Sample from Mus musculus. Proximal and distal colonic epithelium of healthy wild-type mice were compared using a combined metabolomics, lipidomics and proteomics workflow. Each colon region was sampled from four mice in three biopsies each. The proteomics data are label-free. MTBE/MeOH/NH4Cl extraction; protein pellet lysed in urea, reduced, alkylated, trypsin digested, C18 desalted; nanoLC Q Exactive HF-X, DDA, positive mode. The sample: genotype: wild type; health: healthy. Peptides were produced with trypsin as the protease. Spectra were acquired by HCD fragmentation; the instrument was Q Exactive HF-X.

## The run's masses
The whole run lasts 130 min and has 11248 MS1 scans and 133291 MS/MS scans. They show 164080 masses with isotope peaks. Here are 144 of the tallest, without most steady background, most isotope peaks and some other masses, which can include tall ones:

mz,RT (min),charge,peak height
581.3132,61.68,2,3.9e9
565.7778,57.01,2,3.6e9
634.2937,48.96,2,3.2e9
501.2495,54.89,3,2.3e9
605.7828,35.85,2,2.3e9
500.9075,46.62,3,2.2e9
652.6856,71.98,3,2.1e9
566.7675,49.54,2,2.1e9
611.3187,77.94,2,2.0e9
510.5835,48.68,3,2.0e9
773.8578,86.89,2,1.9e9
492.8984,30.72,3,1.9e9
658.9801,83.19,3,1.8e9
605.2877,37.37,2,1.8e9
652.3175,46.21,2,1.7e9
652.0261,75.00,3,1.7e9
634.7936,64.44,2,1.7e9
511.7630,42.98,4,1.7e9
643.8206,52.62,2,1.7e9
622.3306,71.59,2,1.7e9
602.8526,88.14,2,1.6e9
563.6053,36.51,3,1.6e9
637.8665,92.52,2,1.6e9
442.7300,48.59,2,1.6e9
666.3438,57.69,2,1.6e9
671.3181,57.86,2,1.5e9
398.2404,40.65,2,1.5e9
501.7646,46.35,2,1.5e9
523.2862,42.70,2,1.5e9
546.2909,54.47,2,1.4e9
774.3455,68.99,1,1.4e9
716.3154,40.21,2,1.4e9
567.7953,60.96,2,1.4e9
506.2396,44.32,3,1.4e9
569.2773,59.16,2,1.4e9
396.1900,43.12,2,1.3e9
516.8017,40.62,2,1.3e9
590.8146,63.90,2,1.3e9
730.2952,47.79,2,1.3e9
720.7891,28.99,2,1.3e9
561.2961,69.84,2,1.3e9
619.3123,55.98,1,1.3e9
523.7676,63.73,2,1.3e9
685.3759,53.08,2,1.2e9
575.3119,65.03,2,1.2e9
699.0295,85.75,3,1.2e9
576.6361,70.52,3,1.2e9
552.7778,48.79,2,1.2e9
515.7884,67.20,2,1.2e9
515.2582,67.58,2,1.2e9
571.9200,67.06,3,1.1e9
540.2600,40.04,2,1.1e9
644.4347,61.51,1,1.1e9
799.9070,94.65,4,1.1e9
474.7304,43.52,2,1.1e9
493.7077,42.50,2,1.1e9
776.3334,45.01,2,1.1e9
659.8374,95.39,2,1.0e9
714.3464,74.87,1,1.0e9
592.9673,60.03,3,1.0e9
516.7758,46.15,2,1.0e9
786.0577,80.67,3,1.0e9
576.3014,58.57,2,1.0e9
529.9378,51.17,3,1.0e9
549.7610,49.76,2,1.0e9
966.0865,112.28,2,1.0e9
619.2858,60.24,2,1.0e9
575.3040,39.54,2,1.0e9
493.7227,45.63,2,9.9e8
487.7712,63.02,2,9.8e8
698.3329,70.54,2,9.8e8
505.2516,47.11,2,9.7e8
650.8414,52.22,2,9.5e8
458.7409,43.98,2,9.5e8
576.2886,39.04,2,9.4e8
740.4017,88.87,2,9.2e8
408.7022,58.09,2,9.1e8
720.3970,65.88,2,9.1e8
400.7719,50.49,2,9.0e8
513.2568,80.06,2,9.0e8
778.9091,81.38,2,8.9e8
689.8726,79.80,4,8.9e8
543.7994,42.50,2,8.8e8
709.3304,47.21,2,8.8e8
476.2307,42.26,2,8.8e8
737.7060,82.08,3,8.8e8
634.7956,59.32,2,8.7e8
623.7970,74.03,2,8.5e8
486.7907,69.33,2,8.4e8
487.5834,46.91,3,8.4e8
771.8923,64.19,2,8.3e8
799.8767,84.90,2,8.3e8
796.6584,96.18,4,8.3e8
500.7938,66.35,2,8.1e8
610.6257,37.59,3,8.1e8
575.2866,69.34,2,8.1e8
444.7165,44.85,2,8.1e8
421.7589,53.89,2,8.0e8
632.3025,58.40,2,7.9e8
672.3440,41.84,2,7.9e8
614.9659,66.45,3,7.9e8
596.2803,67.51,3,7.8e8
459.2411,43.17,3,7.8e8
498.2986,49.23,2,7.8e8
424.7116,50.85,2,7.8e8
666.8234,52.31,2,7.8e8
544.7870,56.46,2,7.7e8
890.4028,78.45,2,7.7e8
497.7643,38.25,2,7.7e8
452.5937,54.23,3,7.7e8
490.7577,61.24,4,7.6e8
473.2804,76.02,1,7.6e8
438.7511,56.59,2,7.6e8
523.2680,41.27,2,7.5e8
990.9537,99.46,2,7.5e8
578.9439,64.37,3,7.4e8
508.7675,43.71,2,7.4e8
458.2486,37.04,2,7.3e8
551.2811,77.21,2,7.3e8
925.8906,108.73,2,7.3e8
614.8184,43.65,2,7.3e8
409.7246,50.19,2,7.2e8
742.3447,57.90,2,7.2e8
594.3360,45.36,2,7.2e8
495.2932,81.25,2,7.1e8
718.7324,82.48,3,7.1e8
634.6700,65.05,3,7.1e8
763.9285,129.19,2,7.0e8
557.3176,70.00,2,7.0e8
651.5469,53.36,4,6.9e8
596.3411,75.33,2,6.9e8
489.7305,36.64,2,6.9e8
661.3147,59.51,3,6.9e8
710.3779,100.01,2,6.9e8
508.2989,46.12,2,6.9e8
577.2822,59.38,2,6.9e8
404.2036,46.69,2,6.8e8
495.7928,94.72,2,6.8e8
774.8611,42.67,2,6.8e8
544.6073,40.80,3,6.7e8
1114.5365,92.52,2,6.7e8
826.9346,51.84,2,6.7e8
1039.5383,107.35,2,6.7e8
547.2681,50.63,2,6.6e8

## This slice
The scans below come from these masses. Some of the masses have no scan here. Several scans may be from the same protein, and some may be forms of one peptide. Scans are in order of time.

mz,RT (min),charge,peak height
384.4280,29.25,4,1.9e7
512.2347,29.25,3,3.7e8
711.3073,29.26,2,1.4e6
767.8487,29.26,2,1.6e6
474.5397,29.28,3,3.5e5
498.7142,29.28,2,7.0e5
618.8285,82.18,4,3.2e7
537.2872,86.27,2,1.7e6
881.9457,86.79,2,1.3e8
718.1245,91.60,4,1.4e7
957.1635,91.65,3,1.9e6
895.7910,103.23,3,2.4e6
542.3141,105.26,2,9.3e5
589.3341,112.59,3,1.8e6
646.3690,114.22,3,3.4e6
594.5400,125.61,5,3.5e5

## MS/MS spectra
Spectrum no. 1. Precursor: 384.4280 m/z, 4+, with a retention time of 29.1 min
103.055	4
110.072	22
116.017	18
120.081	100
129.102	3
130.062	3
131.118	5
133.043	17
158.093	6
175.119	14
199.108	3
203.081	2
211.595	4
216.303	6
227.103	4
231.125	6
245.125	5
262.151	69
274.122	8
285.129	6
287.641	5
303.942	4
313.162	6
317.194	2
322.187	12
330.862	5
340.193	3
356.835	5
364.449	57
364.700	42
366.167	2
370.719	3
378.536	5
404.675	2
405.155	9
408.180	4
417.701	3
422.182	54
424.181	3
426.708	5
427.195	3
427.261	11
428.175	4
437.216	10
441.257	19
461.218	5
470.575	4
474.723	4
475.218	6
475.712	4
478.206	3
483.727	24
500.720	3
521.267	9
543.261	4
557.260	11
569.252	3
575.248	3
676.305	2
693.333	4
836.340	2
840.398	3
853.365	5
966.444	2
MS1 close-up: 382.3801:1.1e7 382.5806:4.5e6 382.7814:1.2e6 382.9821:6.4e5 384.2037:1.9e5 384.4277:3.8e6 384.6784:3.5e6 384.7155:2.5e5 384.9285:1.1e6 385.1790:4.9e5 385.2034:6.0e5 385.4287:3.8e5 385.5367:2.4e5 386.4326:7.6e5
Labelled peaks: imm F 120.081 | y2 262.151 | y3 422.182 | b8 2+ 483.727 | imm H 110.072 | imm C(cam) 133.043 | y1 175.119 | b9 2+ 557.260 | y3-NH3 405.155 | b4-H2O 521.267 | b2 274.122 | b8-NH3 2+ 475.218 | y1-NH3 158.093 | y4 2+ 285.129 | b7 2+ 426.708 | y2-NH3 245.125 | b8-H2O 2+ 474.723 | int. PE 227.103 | y3 2+ 211.595 | int. PESN 428.175 | int. PESNF 575.248 | y4 569.252 | int. PE-CO 199.108 | b7-H2O 2+ 417.701 | b8 966.444 | y3-NH3 2+ 203.081
Best hit: IC[Carbamidomethyl]KHPESNFC[Carbamidomethyl]SR [almost certain]
Protein: Alcohol dehydrogenase 1 (Adh1, P00329)

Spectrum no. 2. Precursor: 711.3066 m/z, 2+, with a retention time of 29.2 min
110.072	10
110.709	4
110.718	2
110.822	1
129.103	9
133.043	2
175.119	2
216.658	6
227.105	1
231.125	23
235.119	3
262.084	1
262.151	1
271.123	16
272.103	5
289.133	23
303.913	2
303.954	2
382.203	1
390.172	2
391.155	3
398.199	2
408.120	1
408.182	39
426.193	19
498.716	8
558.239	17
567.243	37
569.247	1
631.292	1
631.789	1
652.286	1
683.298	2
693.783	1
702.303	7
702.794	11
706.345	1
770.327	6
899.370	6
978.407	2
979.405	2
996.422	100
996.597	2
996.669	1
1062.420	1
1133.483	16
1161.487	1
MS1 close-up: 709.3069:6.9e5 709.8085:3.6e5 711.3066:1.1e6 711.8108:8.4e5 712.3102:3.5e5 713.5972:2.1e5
Relative to scan 1, the neutral mass is about 113.08 Da lighter. The two peak together, so the shorter may have broken off the longer in the ion source. Shared peaks include scan 1's y1, y2 and y4.
Labelled peaks: y8 996.422 | b3-H2O 408.182 | y9 2+ 567.243 | b2 289.133 | b3 426.193 | y9-H2O 2+ 558.239 | b2-H2O 271.123 | y9 1133.483 | parent-NH3 2+ 702.794 | imm H 110.072 | y8 2+ 498.716 | parent-H2O 2+ 702.303 | y6 770.327 | y7 899.370 | b2-NH3 272.103 | int. HP 235.119 | a1 133.043 | y8-NH3 979.405 | y1 175.119 | y8-H2O 978.407 | y5 683.298 | a3 398.199 | y2 262.151 | y4 569.247 | b5 652.286 | int. PE 227.105 | y10 2+ M+1 631.789 | y10 2+ 631.292
Best hit: C[Carbamidomethyl]KHPESNFC[Carbamidomethyl]SR [almost certain]
Protein: Alcohol dehydrogenase 1 (Adh1, P00329)

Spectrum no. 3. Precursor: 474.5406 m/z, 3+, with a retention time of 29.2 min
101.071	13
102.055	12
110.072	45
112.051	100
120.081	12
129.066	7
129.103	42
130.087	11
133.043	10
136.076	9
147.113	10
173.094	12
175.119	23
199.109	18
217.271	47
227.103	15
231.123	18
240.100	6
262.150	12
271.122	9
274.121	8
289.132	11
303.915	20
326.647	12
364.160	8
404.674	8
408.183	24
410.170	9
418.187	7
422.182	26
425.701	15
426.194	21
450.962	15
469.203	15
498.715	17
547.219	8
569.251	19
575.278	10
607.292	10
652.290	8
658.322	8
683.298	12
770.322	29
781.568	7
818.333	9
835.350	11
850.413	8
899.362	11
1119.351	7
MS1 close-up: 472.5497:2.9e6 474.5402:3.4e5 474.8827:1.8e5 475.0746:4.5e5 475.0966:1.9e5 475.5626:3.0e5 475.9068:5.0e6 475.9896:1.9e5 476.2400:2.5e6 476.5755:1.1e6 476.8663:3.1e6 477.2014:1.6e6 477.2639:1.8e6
Same neutral mass as scan 2, at another charge and at about the same time. Shared peaks include scan 2's b5, y1, y2, y4, y5, y6, y7 and y8 2+.
Labelled peaks: imm H 110.072 | y6 770.322 | y3 422.182 | b3-H2O 408.183 | y1 175.119 | b3 426.194 | y4 569.251 | y8 2+ 498.715 | imm F 120.081 | y5 683.298 | y2 262.150 | b5 2+ 326.647 | imm E 102.055 | b2 289.132 | y7 899.362 | b7-H2O 835.350 | a1 133.043 | b2-H2O 271.122 | b5 652.290 | int. HPE 364.160 | b7-H2O 2+ 418.187
Best hit: C[Carbamidomethyl]KHPESNFC[Carbamidomethyl]SR [almost certain]
Protein: Alcohol dehydrogenase 1 (Adh1, P00329)

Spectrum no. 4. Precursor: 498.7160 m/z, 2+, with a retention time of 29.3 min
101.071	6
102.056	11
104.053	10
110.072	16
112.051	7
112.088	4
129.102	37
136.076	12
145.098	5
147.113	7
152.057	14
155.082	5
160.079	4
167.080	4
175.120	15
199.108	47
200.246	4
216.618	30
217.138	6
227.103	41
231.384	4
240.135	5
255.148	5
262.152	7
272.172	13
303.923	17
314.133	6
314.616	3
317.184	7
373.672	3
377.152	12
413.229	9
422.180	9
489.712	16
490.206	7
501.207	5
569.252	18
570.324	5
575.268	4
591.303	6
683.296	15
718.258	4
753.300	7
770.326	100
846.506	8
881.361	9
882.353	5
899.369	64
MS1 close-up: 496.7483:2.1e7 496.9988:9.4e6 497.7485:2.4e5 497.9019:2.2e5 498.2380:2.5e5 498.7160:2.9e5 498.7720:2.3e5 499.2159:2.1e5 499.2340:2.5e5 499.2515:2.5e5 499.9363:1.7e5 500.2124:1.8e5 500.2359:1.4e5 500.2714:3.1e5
Against scan 2, this peptide measures about 425.18 Da lighter. The two peak together, so the shorter may have broken off the longer in the ion source. Shared peaks include that scan's y1, y2, y4, y5, y6 and y7. Moved by the same mass: scan 2's b5 to 227.103 (b2 here).
Labelled peaks: y6 770.326 | y7 899.369 | a2 199.108 | b2 227.103 | y4 569.252 | parent-H2O 2+ 489.712 | y1 175.120 | y5 683.296 | y6-NH3 2+ 377.152 | imm E 102.056 | y3 422.180 | y7-H2O 881.361 | y2 262.152 | parent-NH3 2+ 490.206 | y6-NH3 753.300 | b3 314.133 | b6-NH3 718.258 | imm R-NH3 112.088
Best hit: PESNFC[Carbamidomethyl]SR [almost certain]
Protein: Alcohol dehydrogenase 1 (Adh1, P00329)

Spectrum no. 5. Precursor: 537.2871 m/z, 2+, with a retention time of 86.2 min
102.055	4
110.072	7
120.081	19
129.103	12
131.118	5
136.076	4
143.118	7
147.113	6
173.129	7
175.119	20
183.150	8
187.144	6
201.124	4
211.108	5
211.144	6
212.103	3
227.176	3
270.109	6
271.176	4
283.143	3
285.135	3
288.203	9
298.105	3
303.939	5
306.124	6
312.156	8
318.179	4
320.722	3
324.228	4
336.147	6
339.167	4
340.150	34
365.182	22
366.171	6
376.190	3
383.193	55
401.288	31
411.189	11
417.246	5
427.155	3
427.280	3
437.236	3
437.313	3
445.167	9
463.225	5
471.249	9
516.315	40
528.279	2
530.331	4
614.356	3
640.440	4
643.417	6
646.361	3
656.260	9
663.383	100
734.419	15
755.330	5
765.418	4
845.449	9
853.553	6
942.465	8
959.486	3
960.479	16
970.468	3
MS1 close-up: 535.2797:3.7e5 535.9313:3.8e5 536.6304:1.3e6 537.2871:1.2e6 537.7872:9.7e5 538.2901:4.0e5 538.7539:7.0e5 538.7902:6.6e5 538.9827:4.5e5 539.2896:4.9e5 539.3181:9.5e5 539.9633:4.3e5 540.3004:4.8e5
Labelled peaks: y5 663.383 | a4 383.193 | y4 516.315 | b3 340.150 | y3 401.288 | y1 175.119 | imm F 120.081 | y8 960.479 | y6 734.419 | b4 411.189 | y2 288.203 | y7-H2O 845.449 | b6-NH3 656.260 | a3 312.156 | y8-H2O 942.465 | b2 211.108 | imm E 102.055 | y2-NH3 271.176 | int. N[Ammonia-loss]EA 298.105 | int. LL 227.176 | int. FDL 376.190 | y5-NH3 646.361 | parent-H2O 2+ 528.279
Best hit: IN[Ammonia-loss]EAFDLLR [more likely than not]
Protein: Alcohol dehydrogenase 1 (Adh1, P00329), if the peptide is right

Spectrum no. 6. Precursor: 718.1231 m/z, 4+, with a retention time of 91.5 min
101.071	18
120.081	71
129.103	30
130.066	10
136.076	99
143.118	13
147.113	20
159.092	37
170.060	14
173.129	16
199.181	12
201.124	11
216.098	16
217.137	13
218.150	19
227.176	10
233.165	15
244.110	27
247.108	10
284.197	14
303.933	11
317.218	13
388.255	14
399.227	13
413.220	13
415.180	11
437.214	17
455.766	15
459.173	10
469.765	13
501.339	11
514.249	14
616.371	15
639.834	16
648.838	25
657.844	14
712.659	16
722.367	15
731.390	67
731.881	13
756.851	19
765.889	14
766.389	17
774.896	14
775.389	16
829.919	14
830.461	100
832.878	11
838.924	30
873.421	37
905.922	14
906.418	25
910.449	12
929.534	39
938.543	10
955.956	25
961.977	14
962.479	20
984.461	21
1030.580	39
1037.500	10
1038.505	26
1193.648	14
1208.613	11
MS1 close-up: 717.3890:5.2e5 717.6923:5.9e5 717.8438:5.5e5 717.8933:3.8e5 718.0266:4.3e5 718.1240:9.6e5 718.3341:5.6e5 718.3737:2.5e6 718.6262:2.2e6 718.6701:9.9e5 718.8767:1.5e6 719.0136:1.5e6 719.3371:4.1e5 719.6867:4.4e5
Labelled peaks: y8 830.461 | imm Y 136.076 | imm F 120.081 | y7 731.390 | y10 1030.580 | y9 929.534 | b15 2+ 838.924 | y1-H2O 129.103 | b12-H2O 2+ 648.838 | b17-NH3 2+ 962.479 | y1 147.113 | y2 218.150 | imm Q 101.071 | b14-NH3 2+ 766.389 | y23 4+ 639.834 | int. SQ 216.098 | b13-H2O 2+ 722.367 | y6 616.371 | b17-H2O 2+ 961.977 | int. IAV 284.197 | y11 1193.648 | b12 2+ 657.844 | y4 388.255 | b15-H2O 2+ 829.919 | b14 2+ 774.896 | b14-H2O 2+ 765.889 | y3 317.218 | b7 2+ 413.220 | b8 2+ 469.765 | int. DIAV 399.227 | y2-NH3 201.124 | y5 501.339 | int. DDIA 415.180
Best hit: GKQIHNFISTSTFSQYTVVDDIAVAK [almost certain]
Protein: Alcohol dehydrogenase 1 (Adh1, P00329)

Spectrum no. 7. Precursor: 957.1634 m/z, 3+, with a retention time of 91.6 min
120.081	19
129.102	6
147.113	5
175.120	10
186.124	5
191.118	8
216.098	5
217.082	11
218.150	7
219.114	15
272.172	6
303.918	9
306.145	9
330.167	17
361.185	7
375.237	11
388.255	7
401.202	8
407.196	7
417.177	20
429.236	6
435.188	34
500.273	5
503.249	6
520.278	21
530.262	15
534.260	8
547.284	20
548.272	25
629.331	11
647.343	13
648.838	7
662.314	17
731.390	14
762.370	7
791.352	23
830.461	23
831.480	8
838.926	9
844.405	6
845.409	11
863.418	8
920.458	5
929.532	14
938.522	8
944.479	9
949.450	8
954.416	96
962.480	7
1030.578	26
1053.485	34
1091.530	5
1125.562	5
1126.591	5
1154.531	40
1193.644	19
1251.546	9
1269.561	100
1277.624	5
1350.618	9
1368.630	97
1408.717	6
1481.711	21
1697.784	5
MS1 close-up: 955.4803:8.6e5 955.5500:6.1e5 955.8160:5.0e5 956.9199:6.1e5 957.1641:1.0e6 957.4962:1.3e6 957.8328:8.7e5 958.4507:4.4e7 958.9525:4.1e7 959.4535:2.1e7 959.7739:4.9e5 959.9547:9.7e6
The same neutral mass as scan 6, at another charge and at about the same time. Shared peaks include scan 6's y1, y2, y4, y7, y8, y9, y10 and y11.
Labelled peaks: y10 1030.578 | y8 830.461 | y11 1193.644 | imm F 120.081 | y7 731.390 | y9 929.532 | b15 2+ 838.926 | b8 938.522 | y4 388.255 | y2 218.150 | b12-H2O 2+ 648.838 | y1-H2O 129.102 | b16 2+ 920.458 | b10 1126.591 | y1 147.113 | b2 186.124
Best hit: GKQIHNFISTSTFSQYTVVDDIAVAK [highly likely]
Protein: Alcohol dehydrogenase 1 (Adh1, P00329)

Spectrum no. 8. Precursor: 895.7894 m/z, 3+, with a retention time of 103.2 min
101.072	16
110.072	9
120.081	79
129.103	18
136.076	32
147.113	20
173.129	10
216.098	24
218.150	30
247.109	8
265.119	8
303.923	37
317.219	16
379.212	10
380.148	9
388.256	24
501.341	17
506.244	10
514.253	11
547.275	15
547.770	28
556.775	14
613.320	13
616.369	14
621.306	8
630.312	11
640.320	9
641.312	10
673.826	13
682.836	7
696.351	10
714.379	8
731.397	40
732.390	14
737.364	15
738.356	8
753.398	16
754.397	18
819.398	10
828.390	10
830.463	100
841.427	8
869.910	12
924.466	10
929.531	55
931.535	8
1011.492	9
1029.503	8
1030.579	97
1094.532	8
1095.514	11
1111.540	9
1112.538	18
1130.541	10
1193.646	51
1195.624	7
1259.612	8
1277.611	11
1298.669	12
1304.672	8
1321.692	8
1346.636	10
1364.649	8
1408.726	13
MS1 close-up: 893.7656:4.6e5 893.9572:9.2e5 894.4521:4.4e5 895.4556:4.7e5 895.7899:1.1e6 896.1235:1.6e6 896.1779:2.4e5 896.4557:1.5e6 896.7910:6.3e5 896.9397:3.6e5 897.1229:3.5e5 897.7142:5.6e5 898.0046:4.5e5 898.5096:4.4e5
Relative to scan 6, this peptide measures about 184.12 Da lighter. Recurring here: scan 6's y4, y5, y6, y7, y8, y9, y10 and y11. Shifted by that mass, divided by the ion's charge: scan 6's b14 2+ to 682.836 (b12 2+ here).
Labelled peaks: y8 830.463 | y10 1030.579 | imm F 120.081 | y9 929.531 | y11 1193.646 | y7 731.397 | imm Y 136.076 | y2 218.150 | y4 388.256 | int. SQ 216.098 | y1 147.113 | b6 754.397 | b10-H2O 1112.538 | y1-H2O 129.103 | y5 501.341 | y3 317.219 | a1 101.072 | b6-NH3 737.364 | b10-H2O 2+ 556.775 | y6 616.369 | y13 1408.726 | b12-H2O 2+ 673.826 | b15-H2O 2+ 869.910 | b11 1277.611 | b11-H2O 2+ 630.312 | b5 641.312 | b10 1130.541 | b3 379.212 | y13-NH3 2+ 696.351 | b12-H2O 1346.636 | b14 2+ 828.390 | b9-H2O 2+ 506.244 | b8-H2O 924.466 | imm H 110.072 | b9-H2O 1011.492 | b11-H2O 1259.612 | int. YT 265.119 | y12 1321.692 | b9 1029.503 | int. YT-H2O 247.109 | b12 1364.649 | y12-NH3 1304.672 | b7 841.427 | b12 2+ 682.836
Best hit: QIHN[Deamidated]FISTSTFSQYTVVDDIAVAK [highly likely]
Protein: Alcohol dehydrogenase 1 (Adh1, P00329)

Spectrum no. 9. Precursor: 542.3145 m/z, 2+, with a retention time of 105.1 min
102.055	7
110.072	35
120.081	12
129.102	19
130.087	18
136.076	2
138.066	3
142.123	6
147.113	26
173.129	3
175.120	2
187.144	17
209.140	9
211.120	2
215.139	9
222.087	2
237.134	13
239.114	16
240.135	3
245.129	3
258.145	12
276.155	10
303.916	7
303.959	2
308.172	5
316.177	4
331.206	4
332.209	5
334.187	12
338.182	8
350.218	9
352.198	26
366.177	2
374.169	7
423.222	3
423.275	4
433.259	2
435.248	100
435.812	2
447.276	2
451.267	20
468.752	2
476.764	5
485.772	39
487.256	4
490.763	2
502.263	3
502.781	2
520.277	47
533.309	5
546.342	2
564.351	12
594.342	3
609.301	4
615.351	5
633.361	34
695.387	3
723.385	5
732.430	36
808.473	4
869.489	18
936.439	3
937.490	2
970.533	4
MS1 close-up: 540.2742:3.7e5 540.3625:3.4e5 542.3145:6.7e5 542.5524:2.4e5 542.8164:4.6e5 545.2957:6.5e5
Labelled peaks: y7 2+ 435.248 | y4 520.277 | y8 2+ 485.772 | y6 732.430 | imm H 110.072 | y5 633.361 | y1 147.113 | b3 352.198 | b4 451.267 | y1-H2O 129.102 | y7 869.489 | y1-NH3 130.087 | a2 187.144 | int. TH 239.114 | int. HV 237.134 | b3-H2O 334.187 | b5 564.351 | imm F 120.081 | y2-H2O 258.145 | y2 276.155 | int. HV-CO 209.140 | int. HVL 350.218 | b2 215.139 | int. THV 338.182 | int. PFE 374.169 | imm E 102.055 | y8-H2O 2+ 476.764 | y5-H2O 615.351 | parent-H2O 2+ 533.309 | y8 970.533 | b6 2+ 331.206 | a4 423.275 | b7 808.473 | int. LPFE 487.256 | int. PF 245.129 | y3 423.222 | y4-H2O 502.263 | b5-H2O 546.342 | b4-H2O 433.259 | int. TH-CO 211.120
Best hit: ITHVLPFEK [almost certain]
Protein: Alcohol dehydrogenase 1 (Adh1, P00329)

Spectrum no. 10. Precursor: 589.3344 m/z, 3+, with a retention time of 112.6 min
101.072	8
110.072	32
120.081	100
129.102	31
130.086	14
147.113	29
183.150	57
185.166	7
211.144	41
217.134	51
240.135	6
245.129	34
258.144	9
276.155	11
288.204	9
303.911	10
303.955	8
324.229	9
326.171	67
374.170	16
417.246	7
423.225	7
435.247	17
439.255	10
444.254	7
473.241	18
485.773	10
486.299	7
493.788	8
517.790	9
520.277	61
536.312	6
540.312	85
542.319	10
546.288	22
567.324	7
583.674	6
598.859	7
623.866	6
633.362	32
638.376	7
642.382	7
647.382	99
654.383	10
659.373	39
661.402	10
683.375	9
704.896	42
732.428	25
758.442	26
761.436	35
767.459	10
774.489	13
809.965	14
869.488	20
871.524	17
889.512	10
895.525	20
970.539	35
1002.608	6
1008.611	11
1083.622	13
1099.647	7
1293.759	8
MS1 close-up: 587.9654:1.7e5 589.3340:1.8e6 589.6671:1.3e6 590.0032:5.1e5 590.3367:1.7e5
Against scan 9, the neutral mass is about 682.37 Da heavier. Recurring here: scan 9's y3, y4, y5, y6, y7, y7 2+, y8 and y8 2+.
Labelled peaks: imm F 120.081 | y11 2+ 647.382 | y14 3+ 540.312 | int. PLD 326.171 | y4 520.277 | int. PL-CO 183.150 | a2 217.134 | y12 2+ 704.896 | int. PL 211.144 | y13 2+ 761.436 | y8 970.539 | b2 245.129 | y5 633.362 | imm H 110.072 | y1-H2O 129.102 | y1 147.113 | y6 732.428 | y7 869.488 | b4 473.241 | y7 2+ 435.247 | int. PFE 374.170 | y1-NH3 130.086 | y14 2+ 809.965 | y9 1083.622 | y2 276.155 | y8 2+ 485.773 | int. LDPL 439.255 | y9 2+ 542.319 | int. PLITHV 661.402 | y2-H2O 258.144 | b9 2+ 517.790 | int. PLI 324.229 | b6 683.375 | y11 1293.759 | b10 2+ 567.324 | y3 423.225 | y10 2+ 598.859 | y11-H2O 2+ 638.376 | b11 2+ 623.866 | int. PLDPL 536.312
Best hit: FPLDPLITHVLPFEK [almost certain]
Protein: Alcohol dehydrogenase 1 (Adh1, P00329)
Likely interfering peptide: KLPVESIQIVLEELR (3+), giving y2 288.204 | y3 417.246 | y4 546.288 | b6 654.383 | y5 659.373 | y6 758.442 | y7 871.524 | b8 895.525 | b9 1008.611

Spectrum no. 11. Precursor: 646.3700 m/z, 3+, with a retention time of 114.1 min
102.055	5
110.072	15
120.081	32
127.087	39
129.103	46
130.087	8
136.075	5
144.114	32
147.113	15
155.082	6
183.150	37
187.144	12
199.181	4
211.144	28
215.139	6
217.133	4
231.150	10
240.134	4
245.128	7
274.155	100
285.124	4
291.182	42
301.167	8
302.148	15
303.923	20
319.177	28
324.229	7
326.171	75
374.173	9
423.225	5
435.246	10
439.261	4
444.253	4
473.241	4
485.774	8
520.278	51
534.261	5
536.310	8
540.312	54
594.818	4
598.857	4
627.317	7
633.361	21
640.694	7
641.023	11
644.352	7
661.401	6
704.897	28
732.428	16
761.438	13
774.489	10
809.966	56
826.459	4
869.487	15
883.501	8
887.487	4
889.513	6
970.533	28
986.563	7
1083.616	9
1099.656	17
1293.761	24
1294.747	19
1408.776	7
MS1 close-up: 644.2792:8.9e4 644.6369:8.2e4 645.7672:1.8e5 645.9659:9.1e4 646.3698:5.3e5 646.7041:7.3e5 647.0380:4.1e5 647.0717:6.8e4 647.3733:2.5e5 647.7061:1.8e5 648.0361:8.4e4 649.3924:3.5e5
Against scan 10, this peptide measures about 171.11 Da heavier. Recurring here: that scan's y8 2+, y9, y10 2+, y11, y12 2+, y13 2+, y14 2+ and y14 3+.
Labelled peaks: int. PLD 326.171 | y14 2+ 809.966 | y14 3+ 540.312 | y4 520.278 | y1-H2O 129.103 | a2 291.182 | int. PL-CO 183.150 | imm F 120.081 | a1 144.114 | y12 2+ 704.897 | b2 319.177 | y8 970.533 | int. PL 211.144 | y11 1293.761 | y5 633.361 | y6 732.428 | y1 147.113 | y7 869.487 | imm H 110.072 | b2-NH3 302.148 | y13 2+ 761.438 | int. IT-CO 187.144 | parent-NH3 3+ M+1 641.023 | y7 2+ 435.246 | int. PFE 374.173 | y9 1083.616 | y1-NH3 130.087 | y15 2+ 883.501 | y8 2+ 485.774 | int. PLDPL 536.310 | b2-H2O 301.167 | b5-NH3 627.317 | parent-NH3 3+ 640.694 | int. FP 245.128 | int. PLI 324.229 | y12 1408.776 | int. IT 215.139 | int. PLITHV 661.401 | y3 423.225 | imm E 102.055 | b15-NH3 2+ 887.487 | y10 2+ 598.857 | int. FP-CO 217.133 | int. FPLD 473.241
Best hit: K[Carbamyl]FPLDPLITHVLPFEK [more likely than not]; or [Carbamyl]-KFPLDPLITHVLPFEK [less likely]
These differ only in where the modification sits.
Protein: Alcohol dehydrogenase 1 (Adh1, P00329)

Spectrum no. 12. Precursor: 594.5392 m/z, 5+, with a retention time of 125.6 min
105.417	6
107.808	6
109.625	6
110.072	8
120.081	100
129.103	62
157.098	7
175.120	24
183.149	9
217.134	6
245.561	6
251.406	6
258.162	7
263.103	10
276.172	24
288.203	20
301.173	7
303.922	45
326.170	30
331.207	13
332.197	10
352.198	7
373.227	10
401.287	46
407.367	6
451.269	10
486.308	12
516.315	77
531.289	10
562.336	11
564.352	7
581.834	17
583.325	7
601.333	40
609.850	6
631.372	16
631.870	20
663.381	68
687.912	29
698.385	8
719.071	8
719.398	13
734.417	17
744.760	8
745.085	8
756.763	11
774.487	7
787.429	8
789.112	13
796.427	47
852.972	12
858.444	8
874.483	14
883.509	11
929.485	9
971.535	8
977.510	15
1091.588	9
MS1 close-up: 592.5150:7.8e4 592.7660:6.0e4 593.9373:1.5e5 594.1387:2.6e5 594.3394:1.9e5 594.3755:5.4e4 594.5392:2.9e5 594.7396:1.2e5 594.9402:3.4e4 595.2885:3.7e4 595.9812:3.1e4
Labelled peaks: imm F 120.081 | y4 516.315 | y5 663.381 | y13 2+ 796.427 | y3 401.287 | b5 601.333 | int. PLD 326.170 | b12 2+ 687.912 | y1 175.120 | b2 276.172 | y2 288.203 | b11 2+ M+1 631.870 | y6 734.417 | b10 2+ 581.834 | b11 2+ 631.372 | y8 977.510 | b15 2+ 874.483 | y20 3+ 789.112 | y14 2+ 852.972 | b4 486.308 | y19 3+ 756.763 | int. PLITH 562.336 | b3 373.227 | y13 3+ 531.289 | int. FD 263.103 | y5 2+ 332.197 | int. ITHV 451.269 | y18 3+ 719.071 | imm H 110.072 | b6 698.385 | y13-H2O 2+ 787.429 | b19 3+ 744.760 | b15 3+ 583.325 | b2-H2O 258.162 | b5 2+ 301.173 | int. ITH 352.198 | y10 2+ 609.850
Best hit: KFPLDPLITHVLPFEKINEAFDLLR with an M+3 precursor [almost certain]
Protein: Alcohol dehydrogenase 1 (Adh1, P00329)

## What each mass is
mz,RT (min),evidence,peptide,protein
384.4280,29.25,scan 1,IC[Carbamidomethyl]KHPESNFC[Carbamidomethyl]SR,Adh1
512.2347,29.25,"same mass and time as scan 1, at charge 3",IC[Carbamidomethyl]KHPESNFC[Carbamidomethyl]SR,Adh1
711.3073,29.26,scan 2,C[Carbamidomethyl]KHPESNFC[Carbamidomethyl]SR,Adh1
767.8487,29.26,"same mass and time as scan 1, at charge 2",IC[Carbamidomethyl]KHPESNFC[Carbamidomethyl]SR,Adh1
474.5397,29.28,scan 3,C[Carbamidomethyl]KHPESNFC[Carbamidomethyl]SR,Adh1
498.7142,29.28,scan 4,PESNFC[Carbamidomethyl]SR,Adh1
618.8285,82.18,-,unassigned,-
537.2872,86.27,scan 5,IN[Ammonia-loss]EAFDLLR (uncertain),"Adh1, if the peptide is right"
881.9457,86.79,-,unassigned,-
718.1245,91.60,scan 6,GKQIHNFISTSTFSQYTVVDDIAVAK,Adh1
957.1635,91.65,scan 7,GKQIHNFISTSTFSQYTVVDDIAVAK,Adh1
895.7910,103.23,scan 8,QIHN[Deamidated]FISTSTFSQYTVVDDIAVAK,Adh1
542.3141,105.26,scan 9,ITHVLPFEK,Adh1
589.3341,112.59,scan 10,FPLDPLITHVLPFEK,Adh1
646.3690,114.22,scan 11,K[Carbamyl]FPLDPLITHVLPFEK (site uncertain),Adh1
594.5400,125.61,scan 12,KFPLDPLITHVLPFEKINEAFDLLR with an M+3 precursor,Adh1

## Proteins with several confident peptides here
- Scans 1, 2, 3, 4, 6, 7, 8, 9, 10, 11 and 12: 9 peptides of Alcohol dehydrogenase 1 (Adh1, P00329). These scans cover residues 103-114, 135-160 and 340-364 of its 375 residues. Scan 5 may belong here too.